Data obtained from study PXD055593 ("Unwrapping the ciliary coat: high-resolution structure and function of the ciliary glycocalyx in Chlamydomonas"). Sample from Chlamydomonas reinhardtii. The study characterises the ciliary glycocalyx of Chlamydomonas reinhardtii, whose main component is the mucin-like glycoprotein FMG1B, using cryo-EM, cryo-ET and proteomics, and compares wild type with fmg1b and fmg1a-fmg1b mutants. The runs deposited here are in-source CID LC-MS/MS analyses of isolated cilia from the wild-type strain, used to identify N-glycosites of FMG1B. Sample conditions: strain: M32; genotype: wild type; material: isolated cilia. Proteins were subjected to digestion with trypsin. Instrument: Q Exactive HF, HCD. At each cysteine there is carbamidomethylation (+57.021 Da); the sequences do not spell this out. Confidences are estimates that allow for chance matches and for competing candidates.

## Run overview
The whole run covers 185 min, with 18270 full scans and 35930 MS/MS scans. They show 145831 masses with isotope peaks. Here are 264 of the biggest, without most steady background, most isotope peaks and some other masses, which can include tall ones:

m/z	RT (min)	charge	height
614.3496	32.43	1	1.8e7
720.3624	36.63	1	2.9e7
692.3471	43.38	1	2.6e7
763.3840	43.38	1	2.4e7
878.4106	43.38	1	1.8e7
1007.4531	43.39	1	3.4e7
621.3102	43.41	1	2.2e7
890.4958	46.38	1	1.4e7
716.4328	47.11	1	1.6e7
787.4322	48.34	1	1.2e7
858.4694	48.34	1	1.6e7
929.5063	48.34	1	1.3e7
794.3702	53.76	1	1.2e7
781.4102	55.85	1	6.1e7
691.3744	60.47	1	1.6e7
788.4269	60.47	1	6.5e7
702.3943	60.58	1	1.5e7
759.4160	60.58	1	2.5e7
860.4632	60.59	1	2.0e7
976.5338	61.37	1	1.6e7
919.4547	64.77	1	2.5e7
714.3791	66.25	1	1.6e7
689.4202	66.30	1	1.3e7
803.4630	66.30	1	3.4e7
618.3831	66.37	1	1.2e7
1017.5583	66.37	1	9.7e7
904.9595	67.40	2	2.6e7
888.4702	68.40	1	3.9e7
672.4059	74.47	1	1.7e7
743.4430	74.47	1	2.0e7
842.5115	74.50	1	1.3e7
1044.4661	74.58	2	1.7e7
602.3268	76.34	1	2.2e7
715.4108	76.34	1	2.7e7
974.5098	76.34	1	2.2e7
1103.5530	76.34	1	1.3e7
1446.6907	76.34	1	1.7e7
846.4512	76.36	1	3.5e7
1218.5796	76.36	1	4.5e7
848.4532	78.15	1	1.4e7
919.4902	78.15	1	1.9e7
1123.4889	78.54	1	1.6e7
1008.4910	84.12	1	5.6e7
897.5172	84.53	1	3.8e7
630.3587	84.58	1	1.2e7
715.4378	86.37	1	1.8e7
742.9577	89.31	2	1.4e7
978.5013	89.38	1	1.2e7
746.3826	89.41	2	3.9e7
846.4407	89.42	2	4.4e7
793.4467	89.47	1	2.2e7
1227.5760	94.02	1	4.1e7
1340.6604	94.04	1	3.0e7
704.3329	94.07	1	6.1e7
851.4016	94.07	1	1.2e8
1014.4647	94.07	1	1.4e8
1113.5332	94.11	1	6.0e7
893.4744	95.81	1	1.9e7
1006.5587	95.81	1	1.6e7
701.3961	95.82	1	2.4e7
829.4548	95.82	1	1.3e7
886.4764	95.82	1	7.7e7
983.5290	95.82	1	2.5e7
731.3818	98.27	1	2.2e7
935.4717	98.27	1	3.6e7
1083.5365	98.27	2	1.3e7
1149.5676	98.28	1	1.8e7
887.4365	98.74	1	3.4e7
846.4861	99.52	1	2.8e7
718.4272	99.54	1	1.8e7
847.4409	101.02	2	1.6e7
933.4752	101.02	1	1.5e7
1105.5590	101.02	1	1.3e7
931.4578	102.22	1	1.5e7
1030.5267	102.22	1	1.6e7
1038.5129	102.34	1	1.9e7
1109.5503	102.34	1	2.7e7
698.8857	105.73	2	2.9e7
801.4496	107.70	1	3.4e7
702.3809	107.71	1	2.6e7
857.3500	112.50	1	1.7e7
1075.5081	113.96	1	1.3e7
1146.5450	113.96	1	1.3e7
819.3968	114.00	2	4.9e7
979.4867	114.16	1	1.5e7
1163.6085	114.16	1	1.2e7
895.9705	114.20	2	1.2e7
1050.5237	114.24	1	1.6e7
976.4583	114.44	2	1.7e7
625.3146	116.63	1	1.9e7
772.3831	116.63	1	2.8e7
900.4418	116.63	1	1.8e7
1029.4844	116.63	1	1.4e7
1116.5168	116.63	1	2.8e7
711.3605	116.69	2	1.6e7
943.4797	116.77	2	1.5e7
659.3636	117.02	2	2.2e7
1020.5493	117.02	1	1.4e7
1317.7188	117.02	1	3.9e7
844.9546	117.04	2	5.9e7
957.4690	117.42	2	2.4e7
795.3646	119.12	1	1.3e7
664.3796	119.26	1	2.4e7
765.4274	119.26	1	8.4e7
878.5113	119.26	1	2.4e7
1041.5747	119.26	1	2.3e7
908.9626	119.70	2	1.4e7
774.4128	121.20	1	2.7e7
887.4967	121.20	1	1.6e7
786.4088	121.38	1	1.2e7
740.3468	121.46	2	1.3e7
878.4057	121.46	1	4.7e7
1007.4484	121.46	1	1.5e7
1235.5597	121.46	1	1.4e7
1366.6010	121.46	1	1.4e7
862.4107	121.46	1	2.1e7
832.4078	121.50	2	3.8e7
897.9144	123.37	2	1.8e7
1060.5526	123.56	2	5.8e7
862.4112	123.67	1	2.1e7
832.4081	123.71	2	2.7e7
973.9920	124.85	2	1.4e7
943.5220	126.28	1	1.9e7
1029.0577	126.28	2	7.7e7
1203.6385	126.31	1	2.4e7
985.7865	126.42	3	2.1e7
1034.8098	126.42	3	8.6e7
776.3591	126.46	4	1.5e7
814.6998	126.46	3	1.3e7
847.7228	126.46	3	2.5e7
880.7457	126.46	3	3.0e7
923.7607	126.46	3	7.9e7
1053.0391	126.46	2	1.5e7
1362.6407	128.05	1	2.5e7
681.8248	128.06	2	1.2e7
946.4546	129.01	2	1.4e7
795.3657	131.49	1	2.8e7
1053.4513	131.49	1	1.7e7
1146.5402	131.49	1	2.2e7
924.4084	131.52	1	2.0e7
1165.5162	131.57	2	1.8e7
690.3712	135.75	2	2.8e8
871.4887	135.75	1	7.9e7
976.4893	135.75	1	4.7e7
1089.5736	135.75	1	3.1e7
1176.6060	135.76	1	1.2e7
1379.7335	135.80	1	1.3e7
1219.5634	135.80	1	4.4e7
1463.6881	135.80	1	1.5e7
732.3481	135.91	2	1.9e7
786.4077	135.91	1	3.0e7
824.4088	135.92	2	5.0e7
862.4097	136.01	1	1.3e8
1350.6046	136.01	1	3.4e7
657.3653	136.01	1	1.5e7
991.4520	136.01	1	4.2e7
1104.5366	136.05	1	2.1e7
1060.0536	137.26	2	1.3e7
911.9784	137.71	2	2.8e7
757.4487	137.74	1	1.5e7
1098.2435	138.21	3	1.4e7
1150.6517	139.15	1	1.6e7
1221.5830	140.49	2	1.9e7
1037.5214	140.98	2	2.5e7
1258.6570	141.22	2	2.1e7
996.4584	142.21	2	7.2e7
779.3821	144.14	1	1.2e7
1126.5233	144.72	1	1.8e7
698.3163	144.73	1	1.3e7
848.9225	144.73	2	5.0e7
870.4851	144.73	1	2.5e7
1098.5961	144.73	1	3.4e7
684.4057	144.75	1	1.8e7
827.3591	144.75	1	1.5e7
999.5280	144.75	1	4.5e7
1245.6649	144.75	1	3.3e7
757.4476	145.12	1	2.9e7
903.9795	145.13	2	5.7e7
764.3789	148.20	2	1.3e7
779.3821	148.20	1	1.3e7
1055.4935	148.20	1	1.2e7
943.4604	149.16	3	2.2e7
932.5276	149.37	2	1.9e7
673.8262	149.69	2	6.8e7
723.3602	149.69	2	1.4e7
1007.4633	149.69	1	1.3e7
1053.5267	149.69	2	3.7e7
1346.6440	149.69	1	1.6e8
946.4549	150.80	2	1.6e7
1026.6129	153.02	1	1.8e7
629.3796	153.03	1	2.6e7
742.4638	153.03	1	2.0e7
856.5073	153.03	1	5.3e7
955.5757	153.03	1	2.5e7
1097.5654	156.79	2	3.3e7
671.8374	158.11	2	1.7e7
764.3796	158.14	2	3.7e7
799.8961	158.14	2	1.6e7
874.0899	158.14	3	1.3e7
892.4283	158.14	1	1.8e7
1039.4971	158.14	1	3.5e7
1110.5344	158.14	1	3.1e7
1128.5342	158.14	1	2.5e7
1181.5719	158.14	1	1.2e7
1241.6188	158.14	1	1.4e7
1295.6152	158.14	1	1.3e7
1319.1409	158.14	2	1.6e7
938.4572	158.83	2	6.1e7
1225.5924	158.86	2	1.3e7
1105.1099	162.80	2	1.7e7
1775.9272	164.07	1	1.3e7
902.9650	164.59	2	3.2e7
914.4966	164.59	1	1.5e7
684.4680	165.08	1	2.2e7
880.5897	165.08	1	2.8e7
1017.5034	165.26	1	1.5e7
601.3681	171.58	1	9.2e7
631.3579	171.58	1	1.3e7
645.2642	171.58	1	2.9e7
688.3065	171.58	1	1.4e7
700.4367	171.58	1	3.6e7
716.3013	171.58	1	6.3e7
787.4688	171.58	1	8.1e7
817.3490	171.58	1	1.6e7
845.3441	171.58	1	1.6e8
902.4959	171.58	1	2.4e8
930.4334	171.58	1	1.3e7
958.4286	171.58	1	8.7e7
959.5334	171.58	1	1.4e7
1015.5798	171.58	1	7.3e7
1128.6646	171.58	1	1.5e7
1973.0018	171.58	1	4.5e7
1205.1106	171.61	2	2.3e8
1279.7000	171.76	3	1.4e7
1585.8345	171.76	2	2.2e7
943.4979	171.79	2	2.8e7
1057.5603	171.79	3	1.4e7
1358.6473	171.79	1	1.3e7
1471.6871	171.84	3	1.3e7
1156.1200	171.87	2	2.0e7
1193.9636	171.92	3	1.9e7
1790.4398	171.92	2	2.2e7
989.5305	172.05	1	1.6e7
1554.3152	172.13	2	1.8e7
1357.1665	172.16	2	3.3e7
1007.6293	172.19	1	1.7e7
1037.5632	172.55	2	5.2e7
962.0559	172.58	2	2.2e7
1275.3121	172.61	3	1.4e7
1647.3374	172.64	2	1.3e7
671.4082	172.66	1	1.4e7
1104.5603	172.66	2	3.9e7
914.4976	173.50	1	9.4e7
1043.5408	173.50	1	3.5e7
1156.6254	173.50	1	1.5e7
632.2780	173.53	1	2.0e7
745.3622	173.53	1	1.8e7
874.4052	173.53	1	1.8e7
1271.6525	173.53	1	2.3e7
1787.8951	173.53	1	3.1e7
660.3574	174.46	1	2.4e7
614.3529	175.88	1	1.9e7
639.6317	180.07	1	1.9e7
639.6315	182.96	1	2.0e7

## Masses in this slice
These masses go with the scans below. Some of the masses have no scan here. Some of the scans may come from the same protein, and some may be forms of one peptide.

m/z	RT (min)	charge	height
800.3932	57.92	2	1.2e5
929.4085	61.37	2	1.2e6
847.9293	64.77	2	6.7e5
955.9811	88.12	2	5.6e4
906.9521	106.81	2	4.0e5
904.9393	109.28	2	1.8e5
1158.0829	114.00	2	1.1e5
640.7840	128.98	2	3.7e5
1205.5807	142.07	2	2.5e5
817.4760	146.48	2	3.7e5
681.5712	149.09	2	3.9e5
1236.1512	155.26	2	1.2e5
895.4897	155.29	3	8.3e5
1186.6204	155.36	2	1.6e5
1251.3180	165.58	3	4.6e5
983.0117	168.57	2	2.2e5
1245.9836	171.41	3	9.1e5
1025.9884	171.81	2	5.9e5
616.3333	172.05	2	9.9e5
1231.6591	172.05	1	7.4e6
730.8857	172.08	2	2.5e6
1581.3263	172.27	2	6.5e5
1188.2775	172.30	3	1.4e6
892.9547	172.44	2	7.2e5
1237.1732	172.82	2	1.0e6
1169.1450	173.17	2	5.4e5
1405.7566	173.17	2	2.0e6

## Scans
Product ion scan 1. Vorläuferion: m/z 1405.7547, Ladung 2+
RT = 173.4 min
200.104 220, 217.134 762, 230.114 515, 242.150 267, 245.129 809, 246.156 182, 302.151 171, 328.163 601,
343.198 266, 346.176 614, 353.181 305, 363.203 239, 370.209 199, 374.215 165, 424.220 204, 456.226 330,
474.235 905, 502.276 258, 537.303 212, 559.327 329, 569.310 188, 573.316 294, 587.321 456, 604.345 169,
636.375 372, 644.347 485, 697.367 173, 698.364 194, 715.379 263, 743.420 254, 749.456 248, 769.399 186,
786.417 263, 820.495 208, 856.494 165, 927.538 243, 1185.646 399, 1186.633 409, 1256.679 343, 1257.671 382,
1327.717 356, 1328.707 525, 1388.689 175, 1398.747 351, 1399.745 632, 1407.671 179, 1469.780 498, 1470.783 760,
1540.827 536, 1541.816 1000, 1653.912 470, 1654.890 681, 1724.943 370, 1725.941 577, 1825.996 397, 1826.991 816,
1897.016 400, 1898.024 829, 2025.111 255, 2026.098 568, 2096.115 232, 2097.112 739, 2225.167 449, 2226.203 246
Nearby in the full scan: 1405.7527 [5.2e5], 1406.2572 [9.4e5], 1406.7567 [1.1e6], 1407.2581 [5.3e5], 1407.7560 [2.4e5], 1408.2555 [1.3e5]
Ions assigned:
246.156  y2
374.215  y3
502.276  y4
573.316  y5
644.347  y6
743.420  y7
856.494  y8
927.538  y9
1185.646  y12
1256.679  y13
1327.717  y14
1398.747  y15
1469.780  y16
1540.827  y17
1653.912  y18
1724.943  y19
1825.996  y20
1897.016  y21
2025.111  y22
2096.115  y23
245.129  b2
346.176  b3
474.235  b4
587.321  b5
715.379  b6
786.417  b7
328.163  b3-18
456.226  b4-18
569.310  b5-18
697.367  b6-18
698.364  b6-17
769.399  b7-17
217.134  a2
559.327  a5
200.104  int QA
230.114  int TQ
242.150  int QL
343.198  int TQL
370.209  int QLQ
1470.783  y16 isotope
1725.941  y19 isotope
1826.991  y20 isotope
1898.024  y21 isotope
2026.098  y22 isotope
Proposed peptide: PFTQLQAQATALAAAAAGSNALVAAQQAR
ID confidence: favoured
Other contenders: FPTQLQAQATALAAAAAGSNALVAAQQAR (outside chance)
The peaks leave doubt about the order of one residue pair.

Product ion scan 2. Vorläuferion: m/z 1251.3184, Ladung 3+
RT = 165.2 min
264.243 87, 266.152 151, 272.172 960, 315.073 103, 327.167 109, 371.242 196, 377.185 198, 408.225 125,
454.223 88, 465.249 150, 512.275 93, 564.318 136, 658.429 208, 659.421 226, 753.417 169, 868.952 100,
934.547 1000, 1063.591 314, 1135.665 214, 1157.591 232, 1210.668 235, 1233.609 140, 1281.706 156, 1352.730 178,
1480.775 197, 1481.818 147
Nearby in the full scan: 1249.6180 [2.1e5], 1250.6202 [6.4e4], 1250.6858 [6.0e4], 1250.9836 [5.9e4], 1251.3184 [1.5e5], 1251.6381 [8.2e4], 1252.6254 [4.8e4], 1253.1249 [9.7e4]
Ions assigned:
272.172  y2
371.242  y3
934.547  y10
1063.591  y11
1210.668  y12
1281.706  y13
1352.730  y14
1480.775  y16
1157.591  b11
266.152  int PPA
327.167  int PQT
465.249  int PPAAGA
512.275  int PVDTV
Proposed peptide: SM[+15.9949]GLPVDTVLQPQTVTAAAASSQGAAAFEPPAAGAVVPR via the M+2 peak
ID confidence: uncertain

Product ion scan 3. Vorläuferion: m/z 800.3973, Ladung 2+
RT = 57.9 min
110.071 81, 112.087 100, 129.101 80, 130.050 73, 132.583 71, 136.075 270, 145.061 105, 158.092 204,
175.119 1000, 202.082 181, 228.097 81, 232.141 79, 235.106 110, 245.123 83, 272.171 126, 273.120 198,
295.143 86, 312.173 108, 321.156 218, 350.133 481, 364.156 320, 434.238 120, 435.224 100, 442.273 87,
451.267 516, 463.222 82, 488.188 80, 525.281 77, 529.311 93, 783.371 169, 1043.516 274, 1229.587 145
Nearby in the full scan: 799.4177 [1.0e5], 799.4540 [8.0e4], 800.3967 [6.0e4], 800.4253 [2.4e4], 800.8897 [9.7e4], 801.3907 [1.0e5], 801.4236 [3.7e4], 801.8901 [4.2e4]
Ions assigned:
175.119  y1
232.141  y2
442.273  y4
529.311  y5
1043.516  y13
145.061  b2
202.082  b3
273.120  b4
158.092  y1-17
245.123  a4
112.087  imm. R-17
Proposed peptide: SGGAVANGGGGGGTASPLGR
ID confidence: probable

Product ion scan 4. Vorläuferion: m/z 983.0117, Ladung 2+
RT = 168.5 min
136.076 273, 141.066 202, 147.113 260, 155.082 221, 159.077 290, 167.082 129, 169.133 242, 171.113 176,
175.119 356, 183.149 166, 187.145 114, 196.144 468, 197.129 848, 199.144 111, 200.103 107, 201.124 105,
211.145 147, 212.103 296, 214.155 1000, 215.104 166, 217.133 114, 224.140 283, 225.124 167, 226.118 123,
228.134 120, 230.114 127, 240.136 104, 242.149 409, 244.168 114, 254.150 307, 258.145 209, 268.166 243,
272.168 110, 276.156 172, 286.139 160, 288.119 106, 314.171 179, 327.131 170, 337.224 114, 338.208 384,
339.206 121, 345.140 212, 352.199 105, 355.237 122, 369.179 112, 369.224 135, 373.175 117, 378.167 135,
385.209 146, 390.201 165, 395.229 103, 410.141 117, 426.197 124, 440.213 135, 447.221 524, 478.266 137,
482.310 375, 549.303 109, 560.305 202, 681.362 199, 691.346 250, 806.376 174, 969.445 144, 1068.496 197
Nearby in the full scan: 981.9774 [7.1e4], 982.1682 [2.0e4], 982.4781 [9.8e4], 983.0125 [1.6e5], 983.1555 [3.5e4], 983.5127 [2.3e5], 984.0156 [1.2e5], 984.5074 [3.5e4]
Ions assigned:
147.113  y1
276.156  y2
390.201  y3
447.221  y4
560.305  y5
691.346  y6
806.376  y7
969.445  y8
1068.496  y9
242.149  b2
355.237  b3
258.145  y2-18
373.175  y3-17
224.140  b2-18
225.124  b2-17
337.224  b3-18
338.208  b3-17
395.229  b4-17
681.362  b7-18
214.155  a2
141.066  int GT-18
159.077  int GT
171.113  int LG
199.144  int VV
212.103  int GTA-18
215.104  int DV
230.114  int GTA
286.139  int ADV
288.119  int TAD
314.171  int DVV
345.140  int GTAD
378.167  int VYD
385.209  int ADVV
410.141  int YDM
136.076  imm. Y
Proposed peptide: QLLGTADVVVYDMLGNEK
ID confidence: secure

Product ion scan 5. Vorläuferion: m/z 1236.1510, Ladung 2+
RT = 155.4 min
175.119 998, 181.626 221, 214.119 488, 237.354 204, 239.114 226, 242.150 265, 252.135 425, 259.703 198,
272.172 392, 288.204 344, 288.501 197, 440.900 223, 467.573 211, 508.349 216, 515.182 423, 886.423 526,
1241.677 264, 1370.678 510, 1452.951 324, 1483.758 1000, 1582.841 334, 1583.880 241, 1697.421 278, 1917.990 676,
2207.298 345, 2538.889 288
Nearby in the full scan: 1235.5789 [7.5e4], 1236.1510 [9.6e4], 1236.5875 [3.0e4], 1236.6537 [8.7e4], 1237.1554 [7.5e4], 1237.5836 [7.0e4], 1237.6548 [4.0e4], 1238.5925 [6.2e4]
Ions assigned:
175.119  y1
288.204  y2
886.423  y8
1370.678  y12
1483.758  y13
1582.841  y14
1917.990  y17
214.119  b2
239.114  int TH
Proposed peptide: VNPATAPTHVLELELPGGEEELR
ID confidence: probable

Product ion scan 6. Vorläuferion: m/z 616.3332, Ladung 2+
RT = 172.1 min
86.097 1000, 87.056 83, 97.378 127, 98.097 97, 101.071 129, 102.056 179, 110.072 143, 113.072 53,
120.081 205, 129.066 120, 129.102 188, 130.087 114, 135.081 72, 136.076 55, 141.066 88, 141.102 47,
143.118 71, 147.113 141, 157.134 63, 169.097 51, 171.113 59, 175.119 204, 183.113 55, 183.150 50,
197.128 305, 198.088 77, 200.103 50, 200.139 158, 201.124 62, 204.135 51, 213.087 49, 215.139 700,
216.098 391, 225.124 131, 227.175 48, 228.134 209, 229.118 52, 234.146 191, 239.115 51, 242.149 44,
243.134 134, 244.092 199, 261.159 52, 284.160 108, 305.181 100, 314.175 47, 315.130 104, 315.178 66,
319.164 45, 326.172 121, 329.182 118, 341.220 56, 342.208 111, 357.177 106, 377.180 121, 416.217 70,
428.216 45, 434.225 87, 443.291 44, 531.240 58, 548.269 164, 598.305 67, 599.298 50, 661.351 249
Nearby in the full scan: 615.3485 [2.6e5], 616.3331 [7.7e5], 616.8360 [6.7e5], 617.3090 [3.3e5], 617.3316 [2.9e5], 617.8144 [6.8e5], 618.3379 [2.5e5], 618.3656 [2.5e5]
Ions assigned:
147.113  y1
234.146  y2
305.181  y3
434.225  y4
548.269  y5
661.351  y6
243.134  b2
129.102  y1-18
130.087  y1-17
416.217  y4-18
531.240  y5-17
225.124  b2-18
326.172  b3-18
102.056  a1
215.139  a2
198.088  int TN-18
200.139  int NI-28
216.098  int TN
227.175  int II
228.134  int NI
244.092  int NE
315.130  int NEA
329.182  int LTN
341.220  int NII
357.177  int INE
428.216  int INEA
86.097  imm. L/I
87.056  imm. N
Proposed peptide: ELTNIINEASK
ID confidence: secure

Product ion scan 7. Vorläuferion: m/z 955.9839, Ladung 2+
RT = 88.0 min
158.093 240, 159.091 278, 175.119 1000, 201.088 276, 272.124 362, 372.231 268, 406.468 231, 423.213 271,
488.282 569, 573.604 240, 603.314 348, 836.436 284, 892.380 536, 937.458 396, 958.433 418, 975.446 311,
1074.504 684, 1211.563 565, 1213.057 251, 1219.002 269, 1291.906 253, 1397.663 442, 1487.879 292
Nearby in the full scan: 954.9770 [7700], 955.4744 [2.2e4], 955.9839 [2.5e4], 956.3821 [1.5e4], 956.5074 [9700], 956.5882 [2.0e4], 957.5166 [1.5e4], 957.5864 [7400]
Ions assigned:
175.119  y1
488.282  y4
603.314  y5
975.446  y8
1074.504  y9
1211.563  y10
1397.663  y11
836.436  b7
158.093  y1-17
201.088  int AE
272.124  int AEA
423.213  int WHV
159.091  imm. W
Proposed peptide: KAEALWHVQEDDEALR via the M+1 peak
ID confidence: probable

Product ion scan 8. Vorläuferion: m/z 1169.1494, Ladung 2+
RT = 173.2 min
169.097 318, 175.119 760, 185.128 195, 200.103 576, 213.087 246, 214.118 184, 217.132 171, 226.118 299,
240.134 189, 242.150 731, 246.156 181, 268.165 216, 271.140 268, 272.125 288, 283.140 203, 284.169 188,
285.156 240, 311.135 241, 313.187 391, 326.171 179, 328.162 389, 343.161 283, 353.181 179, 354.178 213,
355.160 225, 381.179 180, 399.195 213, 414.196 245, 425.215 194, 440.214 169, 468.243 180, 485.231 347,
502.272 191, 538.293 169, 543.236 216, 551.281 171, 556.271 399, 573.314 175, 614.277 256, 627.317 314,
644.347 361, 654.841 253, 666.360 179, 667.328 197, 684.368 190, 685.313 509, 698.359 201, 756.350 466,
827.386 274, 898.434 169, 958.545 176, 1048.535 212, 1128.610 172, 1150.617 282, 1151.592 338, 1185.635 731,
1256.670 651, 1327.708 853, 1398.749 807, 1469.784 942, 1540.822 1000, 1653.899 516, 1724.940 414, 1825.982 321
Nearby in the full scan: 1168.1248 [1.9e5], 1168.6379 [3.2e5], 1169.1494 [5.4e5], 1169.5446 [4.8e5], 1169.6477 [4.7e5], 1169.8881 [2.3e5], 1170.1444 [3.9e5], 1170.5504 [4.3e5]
Ions assigned:
175.119  y1
246.156  y2
502.272  y4
573.314  y5
644.347  y6
1128.610  y11
1185.635  y12
1256.670  y13
1327.708  y14
1398.749  y15
1469.784  y16
1540.822  y17
1653.899  y18
1724.940  y19
1825.982  y20
242.150  b2
313.187  b3
684.368  b7
627.317  y6-17
666.360  b7-18
185.128  int AL
200.103  int QA
214.118  int AAA
271.140  int AQA
285.156  int AAAA
328.162  int QAQ
Proposed peptide: LQAQATALAAAAAGSNALVAAQQAR
ID confidence: secure

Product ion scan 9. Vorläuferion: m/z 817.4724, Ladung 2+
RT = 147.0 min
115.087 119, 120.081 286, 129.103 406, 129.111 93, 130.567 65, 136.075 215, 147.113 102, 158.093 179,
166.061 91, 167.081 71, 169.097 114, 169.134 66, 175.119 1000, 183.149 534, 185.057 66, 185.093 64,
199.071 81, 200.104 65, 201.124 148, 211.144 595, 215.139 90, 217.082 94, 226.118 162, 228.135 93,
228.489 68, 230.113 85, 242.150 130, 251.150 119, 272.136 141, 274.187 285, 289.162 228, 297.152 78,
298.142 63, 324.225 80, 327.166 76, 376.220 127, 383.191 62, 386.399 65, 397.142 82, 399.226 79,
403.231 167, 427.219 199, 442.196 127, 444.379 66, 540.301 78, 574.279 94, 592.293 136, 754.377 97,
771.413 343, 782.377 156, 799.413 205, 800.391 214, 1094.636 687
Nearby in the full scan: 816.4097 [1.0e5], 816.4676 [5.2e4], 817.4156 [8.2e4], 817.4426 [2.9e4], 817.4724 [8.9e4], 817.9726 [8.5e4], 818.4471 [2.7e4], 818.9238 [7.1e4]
Ions assigned:
175.119  y1
289.162  y2
771.413  y7
1094.636  y10
211.144  b2
324.225  b3
540.301  b5
158.093  y1-17
272.136  y2-17
754.377  y7-17
183.149  a2
167.081  int PS-18
185.093  int PS
199.071  int TD-18
201.124  int SI
215.139  int LT
217.082  int TD
242.150  int IQ
427.219  int PLTD
Proposed peptide: LPLTDPLLPSIQGNR
ID confidence: probable

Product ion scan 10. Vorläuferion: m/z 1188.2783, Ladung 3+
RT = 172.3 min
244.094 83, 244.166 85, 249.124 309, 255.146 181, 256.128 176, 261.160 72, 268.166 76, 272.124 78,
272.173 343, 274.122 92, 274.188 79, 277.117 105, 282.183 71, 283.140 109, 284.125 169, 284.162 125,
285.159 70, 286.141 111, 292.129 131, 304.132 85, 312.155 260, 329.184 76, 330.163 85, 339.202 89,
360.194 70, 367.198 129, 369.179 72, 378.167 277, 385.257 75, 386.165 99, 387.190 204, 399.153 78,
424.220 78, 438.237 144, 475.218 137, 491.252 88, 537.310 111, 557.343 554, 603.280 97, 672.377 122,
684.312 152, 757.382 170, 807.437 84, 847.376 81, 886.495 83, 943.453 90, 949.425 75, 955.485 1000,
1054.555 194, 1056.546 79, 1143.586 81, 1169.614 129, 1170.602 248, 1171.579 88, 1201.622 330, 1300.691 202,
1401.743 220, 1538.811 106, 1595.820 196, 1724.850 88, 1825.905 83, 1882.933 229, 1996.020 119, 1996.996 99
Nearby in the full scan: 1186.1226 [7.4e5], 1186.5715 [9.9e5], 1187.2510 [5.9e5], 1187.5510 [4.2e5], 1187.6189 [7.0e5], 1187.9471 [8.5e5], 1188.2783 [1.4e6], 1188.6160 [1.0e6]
Ions assigned:
272.173  y2
385.257  y3
557.343  y5
672.377  y6
955.485  y9
1054.555  y10
1201.622  y11
1300.691  y12
1401.743  y13
1538.811  y14
1595.820  y15
1724.850  y16
1825.905  y17
1882.933  y18
1996.020  y19
330.163  b3
387.190  b4
255.146  y2-17
312.155  b3-18
369.179  b4-18
603.280  b6-18
1171.579  b23-18(2+)
261.160  int FL
272.124  int GVD
274.122  int GFS-18
282.183  int ALP
284.125  int PGE
285.159  int LNG
292.129  int GFS
386.165  int NGVD
399.153  int PGED
Proposed peptide: DTLGFSFLNGVDVSLLGTEGHTVFVPGEDTALPR via the M+2 peak
ID confidence: favoured
Other contenders: DTLGFSFLN[+0.9840]GVDVSLLGTEGHTVFVPGEDTALPR via the M+1 peak (outside chance)
Deamidation and a 13C precursor both add about 1 Da.

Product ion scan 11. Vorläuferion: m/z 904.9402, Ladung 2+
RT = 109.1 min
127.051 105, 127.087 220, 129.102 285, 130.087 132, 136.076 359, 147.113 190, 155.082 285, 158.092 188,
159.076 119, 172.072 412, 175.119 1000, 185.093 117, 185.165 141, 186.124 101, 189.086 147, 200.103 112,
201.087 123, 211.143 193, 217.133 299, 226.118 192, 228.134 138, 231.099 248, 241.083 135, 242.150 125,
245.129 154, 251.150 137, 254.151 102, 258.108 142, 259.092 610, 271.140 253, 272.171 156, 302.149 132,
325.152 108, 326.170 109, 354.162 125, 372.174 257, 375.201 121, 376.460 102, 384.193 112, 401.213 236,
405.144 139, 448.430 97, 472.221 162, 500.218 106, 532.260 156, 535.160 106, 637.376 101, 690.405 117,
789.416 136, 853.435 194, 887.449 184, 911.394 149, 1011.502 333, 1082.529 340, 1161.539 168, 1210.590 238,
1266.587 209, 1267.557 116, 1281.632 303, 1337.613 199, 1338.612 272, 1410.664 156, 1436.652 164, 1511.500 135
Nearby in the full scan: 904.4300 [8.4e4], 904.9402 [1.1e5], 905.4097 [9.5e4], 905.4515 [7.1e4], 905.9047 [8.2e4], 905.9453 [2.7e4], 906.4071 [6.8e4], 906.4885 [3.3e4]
Ions assigned:
175.119  y1
375.201  y3
853.435  y9
1011.502  y11
1082.529  y12
1210.590  y13
1281.632  y14
1410.664  y15
172.072  b2
271.140  b3
158.092  y1-17
200.103  int AAG
Proposed peptide: GNVQEAQASAAAAAGHAER
ID confidence: secure

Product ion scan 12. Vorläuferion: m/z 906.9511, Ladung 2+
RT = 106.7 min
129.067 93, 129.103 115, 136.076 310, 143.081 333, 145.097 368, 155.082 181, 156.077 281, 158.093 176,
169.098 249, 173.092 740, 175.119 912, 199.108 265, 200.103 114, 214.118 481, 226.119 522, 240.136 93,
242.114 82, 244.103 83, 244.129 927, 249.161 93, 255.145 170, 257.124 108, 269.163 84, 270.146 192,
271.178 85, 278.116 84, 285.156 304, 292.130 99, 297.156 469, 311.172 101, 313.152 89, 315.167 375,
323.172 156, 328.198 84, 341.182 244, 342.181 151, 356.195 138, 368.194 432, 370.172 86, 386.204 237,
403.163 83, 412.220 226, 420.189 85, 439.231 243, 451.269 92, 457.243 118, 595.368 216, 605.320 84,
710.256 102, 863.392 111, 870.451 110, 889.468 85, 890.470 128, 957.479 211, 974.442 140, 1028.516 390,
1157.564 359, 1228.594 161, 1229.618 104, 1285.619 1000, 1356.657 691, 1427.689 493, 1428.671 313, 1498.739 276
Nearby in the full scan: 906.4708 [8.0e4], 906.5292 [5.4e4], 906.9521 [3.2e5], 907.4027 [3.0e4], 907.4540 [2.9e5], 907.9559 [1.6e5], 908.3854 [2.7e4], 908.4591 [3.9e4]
Ions assigned:
175.119  y1
451.269  y3
870.451  y6
957.479  y7
1028.516  y8
1157.564  y9
1228.594  y10
1285.619  y11
1356.657  y12
1427.689  y13
1498.739  y14
173.092  b2
244.129  b3
315.167  b4
386.204  b5
457.243  b6
158.093  y1-17
271.178  y2-17
155.082  b2-18
226.119  b3-18
297.156  b4-18
368.194  b5-18
439.231  b6-18
145.097  a2
129.067  int AG
143.081  int AA
200.103  int AAG
214.118  int AAA
257.124  int QQ
285.156  int AAAA
292.130  int YQ
420.189  int YQQ
136.076  imm. Y
Proposed peptide: TAAAAAAGAEASYQQYLR
ID confidence: secure

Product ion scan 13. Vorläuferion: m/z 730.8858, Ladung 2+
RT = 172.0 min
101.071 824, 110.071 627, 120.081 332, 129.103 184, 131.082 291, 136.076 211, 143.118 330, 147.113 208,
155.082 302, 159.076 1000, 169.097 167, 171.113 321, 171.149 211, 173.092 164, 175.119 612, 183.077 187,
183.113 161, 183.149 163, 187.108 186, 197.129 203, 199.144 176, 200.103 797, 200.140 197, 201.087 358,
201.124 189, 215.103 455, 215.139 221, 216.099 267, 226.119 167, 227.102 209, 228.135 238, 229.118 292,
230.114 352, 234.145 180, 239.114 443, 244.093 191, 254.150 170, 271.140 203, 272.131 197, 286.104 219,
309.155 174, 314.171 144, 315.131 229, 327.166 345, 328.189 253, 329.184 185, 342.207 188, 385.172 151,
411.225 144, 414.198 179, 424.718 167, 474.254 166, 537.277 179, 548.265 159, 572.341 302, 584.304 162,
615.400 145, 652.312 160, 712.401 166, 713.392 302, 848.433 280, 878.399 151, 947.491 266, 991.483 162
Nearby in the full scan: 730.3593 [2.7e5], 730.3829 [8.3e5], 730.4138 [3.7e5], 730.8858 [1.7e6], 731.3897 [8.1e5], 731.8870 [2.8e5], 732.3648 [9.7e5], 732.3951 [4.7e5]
Ions assigned:
147.113  y1
234.145  y2
548.265  y5
159.076  b2
230.114  b3
129.103  y1-18
131.082  a2
Proposed peptide: SAAELTNIINEASK
ID confidence: uncertain

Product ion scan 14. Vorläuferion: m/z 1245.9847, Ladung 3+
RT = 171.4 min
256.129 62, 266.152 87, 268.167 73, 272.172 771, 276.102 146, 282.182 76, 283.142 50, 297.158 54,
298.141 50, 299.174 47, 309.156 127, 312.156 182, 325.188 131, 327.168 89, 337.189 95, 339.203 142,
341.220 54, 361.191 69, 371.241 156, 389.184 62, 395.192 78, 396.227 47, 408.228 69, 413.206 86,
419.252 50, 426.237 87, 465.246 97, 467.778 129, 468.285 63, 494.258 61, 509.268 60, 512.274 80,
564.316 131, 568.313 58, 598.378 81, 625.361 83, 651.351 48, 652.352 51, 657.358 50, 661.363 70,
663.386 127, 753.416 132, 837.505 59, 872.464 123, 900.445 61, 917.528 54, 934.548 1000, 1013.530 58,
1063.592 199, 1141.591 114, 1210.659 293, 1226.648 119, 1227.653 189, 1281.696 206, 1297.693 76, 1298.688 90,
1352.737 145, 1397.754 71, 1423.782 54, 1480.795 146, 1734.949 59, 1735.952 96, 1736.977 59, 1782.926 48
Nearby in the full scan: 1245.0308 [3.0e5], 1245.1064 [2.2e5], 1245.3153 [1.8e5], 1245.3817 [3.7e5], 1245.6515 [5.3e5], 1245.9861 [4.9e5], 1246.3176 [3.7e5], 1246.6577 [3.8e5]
Ions assigned:
272.172  y2
371.241  y3
837.505  y9
419.252  y9(2+)
934.548  y10
467.778  y10(2+)
1063.592  y11
1210.659  y12
1281.696  y13
1352.737  y14
1423.782  y15
1480.795  y16
1782.926  y19
276.102  b3
389.184  b4
900.445  b9
1013.530  b10
1141.591  b11
917.528  y10-17
361.191  a4
266.152  int PPA
268.167  int GLP
297.158  int PAAG
299.174  int AGAV
309.156  int PQT-18
312.156  int PVD
327.168  int PQT
337.189  int PPAA
339.203  int LQP
341.220  int VLQ
395.192  int EPPA
413.206  int PVDT
426.237  int PQTV
465.246  int PPAAGA
512.274  int PVDTV
625.361  int PVDTVL
Proposed peptide: SMGLPVDTVLQPQTVTAAAASSQGAAAFEPPAAGAVVPR via the M+2 peak
ID confidence: favoured
Other contenders: SMGLPVDTVLQPQ[+0.9840]TVTAAAASSQGAAAFEPPAAGAVVPR via the M+1 peak (outside chance)
Deamidation and a 13C precursor both add about 1 Da.

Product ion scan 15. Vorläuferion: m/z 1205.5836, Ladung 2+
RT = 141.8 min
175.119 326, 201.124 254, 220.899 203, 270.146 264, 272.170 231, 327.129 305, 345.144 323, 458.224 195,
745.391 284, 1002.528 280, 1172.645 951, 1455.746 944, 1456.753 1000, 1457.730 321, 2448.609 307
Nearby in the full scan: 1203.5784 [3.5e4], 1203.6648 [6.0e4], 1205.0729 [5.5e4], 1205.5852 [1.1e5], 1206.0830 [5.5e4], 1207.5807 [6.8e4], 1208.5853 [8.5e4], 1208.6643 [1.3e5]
Ions assigned:
175.119  y1
745.391  y9
1002.528  y12
1172.645  y14
1455.746  y17
345.144  b4-18
458.224  b5-18
201.124  int SL
1456.753  y17 isotope
Proposed peptide: STSSLMESMPADGISGIGGLGATGGR via the M+1 peak
ID confidence: uncertain

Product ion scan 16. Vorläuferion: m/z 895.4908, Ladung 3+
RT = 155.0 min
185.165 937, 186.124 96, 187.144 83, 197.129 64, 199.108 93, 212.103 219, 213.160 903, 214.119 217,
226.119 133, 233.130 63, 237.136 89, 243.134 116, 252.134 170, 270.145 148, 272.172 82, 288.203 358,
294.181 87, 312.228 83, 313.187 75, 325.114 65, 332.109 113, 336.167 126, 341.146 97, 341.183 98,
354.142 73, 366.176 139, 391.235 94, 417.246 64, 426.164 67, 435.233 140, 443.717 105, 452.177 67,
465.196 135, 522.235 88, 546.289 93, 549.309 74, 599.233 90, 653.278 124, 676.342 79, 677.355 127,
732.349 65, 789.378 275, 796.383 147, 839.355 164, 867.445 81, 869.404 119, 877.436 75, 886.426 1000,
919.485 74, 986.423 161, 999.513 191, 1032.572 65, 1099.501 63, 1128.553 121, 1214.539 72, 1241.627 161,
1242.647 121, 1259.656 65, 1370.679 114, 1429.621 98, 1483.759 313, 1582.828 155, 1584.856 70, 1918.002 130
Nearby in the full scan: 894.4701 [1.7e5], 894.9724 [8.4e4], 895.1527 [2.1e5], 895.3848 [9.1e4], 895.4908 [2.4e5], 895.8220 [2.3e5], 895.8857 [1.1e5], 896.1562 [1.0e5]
Ions assigned:
288.203  y2
417.246  y3
546.289  y4
732.349  y6
789.378  y7
886.426  y8
443.717  y8(2+)
999.513  y9
1128.553  y10
1241.627  y11
1370.679  y12
1483.759  y13
1582.828  y14
1918.002  y17
213.160  b2
312.228  b3
869.404  y8-17
185.165  a2
186.124  int VN-28
199.108  int PT
212.103  int NP
214.119  int VN
237.136  int HV
243.134  int LE
252.134  int PAT-18
270.145  int PAT
313.187  int VVN
336.167  int PTH
341.146  int PGGE
341.183  int PATA
435.233  int PTHV
599.233  int PGGEEE
Proposed peptide: LVVNPATAPTHVLELELPGGEEELR via the M+1 peak
ID confidence: probable
Other contenders: LVVN[+0.9840]PATAPTHVLELELPGGEEELR (outside chance)
Deamidation and a 13C precursor both add about 1 Da.

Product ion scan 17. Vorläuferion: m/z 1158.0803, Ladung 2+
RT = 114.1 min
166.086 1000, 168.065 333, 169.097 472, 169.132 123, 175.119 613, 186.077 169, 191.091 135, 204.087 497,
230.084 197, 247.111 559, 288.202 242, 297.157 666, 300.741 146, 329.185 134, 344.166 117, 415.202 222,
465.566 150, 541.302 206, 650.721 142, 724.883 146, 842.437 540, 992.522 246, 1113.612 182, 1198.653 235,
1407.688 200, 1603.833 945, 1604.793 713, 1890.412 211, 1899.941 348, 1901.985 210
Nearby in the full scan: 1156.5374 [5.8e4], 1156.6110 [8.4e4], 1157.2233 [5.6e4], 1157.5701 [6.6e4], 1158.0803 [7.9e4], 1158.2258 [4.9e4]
Ions assigned:
175.119  y1
992.522  y9
1407.688  y13
1603.833  y15
1899.941  y18
247.111  b2
344.166  b3
415.202  b4
297.157  int PAQ
Proposed peptide: VM[+15.9949]PAPAQPVSEAQSAISFQPSR via the M+1 peak
ID confidence: probable

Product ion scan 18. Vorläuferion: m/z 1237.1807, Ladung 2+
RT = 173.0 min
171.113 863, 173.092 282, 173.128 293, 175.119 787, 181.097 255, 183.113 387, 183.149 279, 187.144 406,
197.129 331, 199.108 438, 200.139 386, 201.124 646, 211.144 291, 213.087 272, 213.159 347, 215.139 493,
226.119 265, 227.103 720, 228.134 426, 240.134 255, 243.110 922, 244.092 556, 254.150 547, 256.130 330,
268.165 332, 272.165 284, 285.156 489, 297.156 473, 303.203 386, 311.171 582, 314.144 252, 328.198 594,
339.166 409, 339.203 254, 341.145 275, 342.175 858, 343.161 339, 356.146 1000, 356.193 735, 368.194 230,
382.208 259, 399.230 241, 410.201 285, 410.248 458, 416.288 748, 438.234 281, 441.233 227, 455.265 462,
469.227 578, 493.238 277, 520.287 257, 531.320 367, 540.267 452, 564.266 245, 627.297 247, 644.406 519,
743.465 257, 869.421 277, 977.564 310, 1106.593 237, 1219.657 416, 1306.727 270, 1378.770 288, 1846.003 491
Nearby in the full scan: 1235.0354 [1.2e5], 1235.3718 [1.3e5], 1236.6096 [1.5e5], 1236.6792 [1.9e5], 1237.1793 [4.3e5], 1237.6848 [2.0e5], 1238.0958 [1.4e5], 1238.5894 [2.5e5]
Ions assigned:
303.203  y3
416.288  y4
531.320  y5
644.406  y6
743.465  y7
977.564  y9
1106.593  y10
1306.727  y12
1846.003  y17
171.113  b2
228.134  b3
342.175  b4
455.265  b5
438.234  b5-17
200.139  a3
243.110  int AGN
285.156  int GNI
356.146  int PEE
356.193  int AGNI
469.227  int PEEI
540.267  int PEEIA
627.297  int PEEIAS
Proposed peptide: VAGNIATPEEIASLEYAVLDLGVK via the M+1 peak
ID confidence: secure

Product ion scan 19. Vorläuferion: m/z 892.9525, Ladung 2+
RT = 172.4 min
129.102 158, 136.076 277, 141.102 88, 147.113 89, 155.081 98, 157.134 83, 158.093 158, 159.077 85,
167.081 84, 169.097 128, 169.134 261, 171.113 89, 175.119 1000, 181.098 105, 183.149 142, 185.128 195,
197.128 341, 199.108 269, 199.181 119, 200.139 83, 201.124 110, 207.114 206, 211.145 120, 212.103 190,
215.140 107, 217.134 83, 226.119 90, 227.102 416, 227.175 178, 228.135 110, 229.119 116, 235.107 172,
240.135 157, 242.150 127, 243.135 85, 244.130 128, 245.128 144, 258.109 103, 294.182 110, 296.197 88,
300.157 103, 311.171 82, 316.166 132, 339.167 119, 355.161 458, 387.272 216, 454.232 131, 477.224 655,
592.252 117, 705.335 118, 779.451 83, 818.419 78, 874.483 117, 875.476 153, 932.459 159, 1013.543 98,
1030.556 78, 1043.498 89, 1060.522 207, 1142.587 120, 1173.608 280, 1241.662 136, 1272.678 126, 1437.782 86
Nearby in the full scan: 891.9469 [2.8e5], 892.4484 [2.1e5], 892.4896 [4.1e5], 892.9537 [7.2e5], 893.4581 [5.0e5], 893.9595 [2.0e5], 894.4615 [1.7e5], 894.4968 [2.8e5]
Ions assigned:
175.119  y1
477.224  y4
592.252  y5
705.335  y6
818.419  y7
932.459  y8
1060.522  y9
1173.608  y10
1272.678  y11
159.077  b2
158.093  y1-17
1043.498  y9-17
228.135  a3
355.161  int PEQ
454.232  int PEQV
Proposed peptide: ASPEQVLQNLLDGNMR
ID confidence: secure
Likely interfering peptide: AYLPVVESFGFTSVLR (2+), giving b2 235.107, y3 387.272, y9 1013.543, y10 1142.587, y13 1437.782

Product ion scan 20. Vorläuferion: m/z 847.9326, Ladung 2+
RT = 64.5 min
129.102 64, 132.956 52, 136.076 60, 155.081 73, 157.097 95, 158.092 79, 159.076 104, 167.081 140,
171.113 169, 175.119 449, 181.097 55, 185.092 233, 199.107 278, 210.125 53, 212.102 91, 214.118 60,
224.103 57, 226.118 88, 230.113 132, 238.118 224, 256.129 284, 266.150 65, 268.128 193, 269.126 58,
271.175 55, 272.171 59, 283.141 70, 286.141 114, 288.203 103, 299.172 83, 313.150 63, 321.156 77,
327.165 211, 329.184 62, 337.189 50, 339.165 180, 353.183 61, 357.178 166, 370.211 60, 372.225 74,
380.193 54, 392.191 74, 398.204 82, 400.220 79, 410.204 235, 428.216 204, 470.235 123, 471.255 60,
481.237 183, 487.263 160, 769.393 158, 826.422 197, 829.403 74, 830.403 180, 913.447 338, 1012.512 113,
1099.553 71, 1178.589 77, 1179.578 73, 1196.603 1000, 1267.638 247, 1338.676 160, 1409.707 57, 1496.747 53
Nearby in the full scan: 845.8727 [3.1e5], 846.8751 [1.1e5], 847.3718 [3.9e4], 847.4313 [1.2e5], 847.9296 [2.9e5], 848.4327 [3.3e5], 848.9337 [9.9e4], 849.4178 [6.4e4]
Ions assigned:
175.119  y1
487.263  y5
769.393  y9
826.422  y10
913.447  y11
1012.512  y12
1099.553  y13
1196.603  y14
1267.638  y15
1338.676  y16
1409.707  y17
1496.747  y18
199.107  b2
286.141  b3
357.178  b4
428.216  b5
158.092  y1-17
470.235  y5-17
1178.589  y14-18
1179.578  y14-17
181.097  b2-18
268.128  b3-18
339.165  b4-18
410.204  b5-18
481.237  b6-18
171.113  a2
329.184  a4
400.220  a5
155.081  int GP
157.097  int PS-28
159.076  int SA
167.081  int PS-18
185.092  int PS
212.102  int GPG
214.118  int AAA
226.118  int GAP
230.113  int SAA
238.118  int PSA-18
256.129  int PSA
269.126  int GPGG
283.141  int PGGA
313.150  int GAPS
327.165  int PSAA
380.193  int PGGAP
398.204  int PSAAA
Proposed peptide: TPSAAAPSVSGPGGAPSAGR
ID confidence: secure

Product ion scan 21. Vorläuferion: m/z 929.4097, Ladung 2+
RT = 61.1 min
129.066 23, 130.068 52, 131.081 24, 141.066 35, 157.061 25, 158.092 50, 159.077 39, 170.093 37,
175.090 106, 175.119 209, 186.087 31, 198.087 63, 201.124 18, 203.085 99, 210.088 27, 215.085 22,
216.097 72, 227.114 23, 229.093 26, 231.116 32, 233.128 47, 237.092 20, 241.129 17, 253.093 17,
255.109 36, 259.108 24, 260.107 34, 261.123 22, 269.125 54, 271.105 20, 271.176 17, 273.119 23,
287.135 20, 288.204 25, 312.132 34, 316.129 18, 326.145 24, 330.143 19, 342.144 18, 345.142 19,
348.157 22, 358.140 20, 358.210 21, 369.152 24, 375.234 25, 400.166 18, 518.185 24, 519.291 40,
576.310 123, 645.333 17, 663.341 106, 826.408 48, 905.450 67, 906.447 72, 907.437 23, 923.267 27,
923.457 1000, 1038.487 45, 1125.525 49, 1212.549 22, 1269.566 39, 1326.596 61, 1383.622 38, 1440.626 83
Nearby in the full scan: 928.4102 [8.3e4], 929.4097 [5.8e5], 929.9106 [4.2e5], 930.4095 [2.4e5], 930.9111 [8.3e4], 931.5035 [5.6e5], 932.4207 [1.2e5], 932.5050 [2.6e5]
Ions assigned:
175.119  y1
288.204  y2
375.234  y3
519.291  y5
576.310  y6
663.341  y7
826.408  y8
923.457  y9
1038.487  y10
1125.525  y11
1212.549  y12
1269.566  y13
1326.596  y14
1383.622  y15
1440.626  y16
203.085  b2
260.107  b3
158.092  y1-17
271.176  y2-17
358.210  y3-17
645.333  y7-18
905.450  y9-18
906.447  y9-17
400.166  b5-18
175.090  a2
129.066  int AG
131.081  int GT-28
141.066  int GT-18
159.077  int GT
186.087  int AGG
198.087  int GGT-18
201.124  int SL
216.097  int GGT
229.093  int GGGG
233.128  int PY-28
261.123  int PY
273.119  int GGTG
287.135  int AGGT
330.143  int PYS-18
348.157  int PYS
Proposed peptide: MAGGTGGGGSSDPYSGGSSLR
ID confidence: secure

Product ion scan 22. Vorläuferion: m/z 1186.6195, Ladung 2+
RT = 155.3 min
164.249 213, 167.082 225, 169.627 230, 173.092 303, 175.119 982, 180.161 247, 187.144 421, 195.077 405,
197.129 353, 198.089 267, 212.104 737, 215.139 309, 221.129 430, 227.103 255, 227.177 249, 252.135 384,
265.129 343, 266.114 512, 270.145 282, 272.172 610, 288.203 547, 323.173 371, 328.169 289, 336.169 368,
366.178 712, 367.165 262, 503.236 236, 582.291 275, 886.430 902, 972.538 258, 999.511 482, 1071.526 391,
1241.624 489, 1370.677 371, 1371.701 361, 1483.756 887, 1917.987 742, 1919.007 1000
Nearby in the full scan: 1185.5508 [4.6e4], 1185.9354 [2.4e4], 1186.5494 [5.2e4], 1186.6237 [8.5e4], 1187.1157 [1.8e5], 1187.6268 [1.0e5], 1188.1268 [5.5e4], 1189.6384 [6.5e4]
Against scan 5, the neutral mass is about 99.06 Da lighter. The peaks in common include that scan's y1, y2, y8, y12, y13 and y17.
Ions assigned:
175.119  y1
288.203  y2
886.430  y8
999.511  y9
1241.624  y11
1370.677  y12
1483.756  y13
1917.987  y17
212.104  b2
195.077  b2-17
265.129  b3-18
266.114  b3-17
366.178  b4-18
367.165  b4-17
173.092  int AT
252.135  int PAT-18
270.145  int PAT
336.169  int PTH
Proposed peptide: NPATAPTHVLELELPGGEEELR
ID confidence: probable

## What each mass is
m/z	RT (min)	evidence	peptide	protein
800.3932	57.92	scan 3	SGGAVANGGGGGGTASPLGR	Uncharacterized protein (A0A2K3D829)
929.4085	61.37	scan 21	MAGGTGGGGSSDPYSGGSSLR	Uncharacterized protein (A8HPD5)
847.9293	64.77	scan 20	TPSAAAPSVSGPGGAPSAGR	Uncharacterized protein (A0A2K3D829)
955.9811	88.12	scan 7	KAEALWHVQEDDEALR via the M+1 peak	Uncharacterized protein (A0A2K3D829)
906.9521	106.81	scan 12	TAAAAAAGAEASYQQYLR	adenylate kinase (A8HYW3)
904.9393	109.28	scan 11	GNVQEAQASAAAAAGHAER	Uncharacterized protein (A0A2K3D829)
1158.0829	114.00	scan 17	VM[+15.9949]PAPAQPVSEAQSAISFQPSR via the M+1 peak	Cah6
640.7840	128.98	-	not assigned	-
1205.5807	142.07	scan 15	STSSLMESMPADGISGIGGLGATGGR via the M+1 peak (uncertain)	Uncharacterized protein (A0A2K3D829), if the peptide is right
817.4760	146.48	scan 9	LPLTDPLLPSIQGNR	Uncharacterized protein (A0A2K3D829)
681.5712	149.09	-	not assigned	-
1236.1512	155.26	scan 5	VNPATAPTHVLELELPGGEEELR	adenylate kinase (A8HYW3)
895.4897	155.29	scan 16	LVVNPATAPTHVLELELPGGEEELR via the M+1 peak	adenylate kinase (A8HYW3)
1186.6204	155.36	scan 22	NPATAPTHVLELELPGGEEELR	adenylate kinase (A8HYW3)
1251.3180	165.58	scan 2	SM[+15.9949]GLPVDTVLQPQTVTAAAASSQGAAAFEPPAAGAVVPR via the M+2 peak (uncertain)	Uncharacterized protein (A8HPD5), if the peptide is right
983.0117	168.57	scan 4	QLLGTADVVVYDMLGNEK	adenylate kinase (A8HYW3)
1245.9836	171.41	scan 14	SMGLPVDTVLQPQTVTAAAASSQGAAAFEPPAAGAVVPR via the M+2 peak (uncertain)	Uncharacterized protein (A8HPD5)
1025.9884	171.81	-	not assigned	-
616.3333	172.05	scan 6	ELTNIINEASK	Uncharacterized protein (A0A2K3DCH9)
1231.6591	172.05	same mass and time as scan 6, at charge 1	ELTNIINEASK	Uncharacterized protein (A0A2K3DCH9)
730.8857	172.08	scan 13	SAAELTNIINEASK (only a guess)	Uncharacterized protein (A0A2K3DCH9), if the peptide is right
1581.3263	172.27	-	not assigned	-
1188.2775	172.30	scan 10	DTLGFSFLNGVDVSLLGTEGHTVFVPGEDTALPR via the M+2 peak (uncertain)	Uncharacterized protein (A8HPD5)
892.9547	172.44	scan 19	ASPEQVLQNLLDGNMR	Cah6
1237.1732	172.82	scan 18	VAGNIATPEEIASLEYAVLDLGVK via the M+1 peak	Cah6
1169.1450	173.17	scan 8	LQAQATALAAAAAGSNALVAAQQAR	Uncharacterized protein (A0A2K3DCH9)
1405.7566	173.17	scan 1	PFTQLQAQATALAAAAAGSNALVAAQQAR (uncertain)	Uncharacterized protein (A0A2K3DCH9), if the peptide is right

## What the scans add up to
- Scans 3, 7, 9, 11 and 20: 5 peptides of Uncharacterized protein (CHLRE_11g467950v5, A0A2K3D829). These scans cover residues 162-201, 283-298, 313-331 and 458-472 of its 737 residues. Scan 15 may belong here too.
- Scans 4, 5, 12, 16 and 22: 5 peptides of adenylate kinase (CHLRE_06g249900v5, A8HYW3). These scans cover residues 63-80, 772-796 and 1123-1140 of its 1264 residues.
- Scans 6 and 8: 2 peptides of Uncharacterized protein (CHLRE_09g392867v5, A0A2K3DCH9). These scans cover residues 4230-4254 and 4269-4279 of its 4389 residues. Scans 1 and 13 may belong here too.
- Scans 10, 14 and 21: 3 peptides of Uncharacterized protein (CHLRE_01g012800v5, A8HPD5). These scans cover residues 186-219, 312-350 and 372-392 of its 447 residues. Scan 2 may belong here too.
- Scans 17, 18 and 19: 3 peptides of Carbonic anhydrase (Cah6, Q6S7R9). These scans cover residues 19-40, 56-71 and 126-149 of its 264 residues.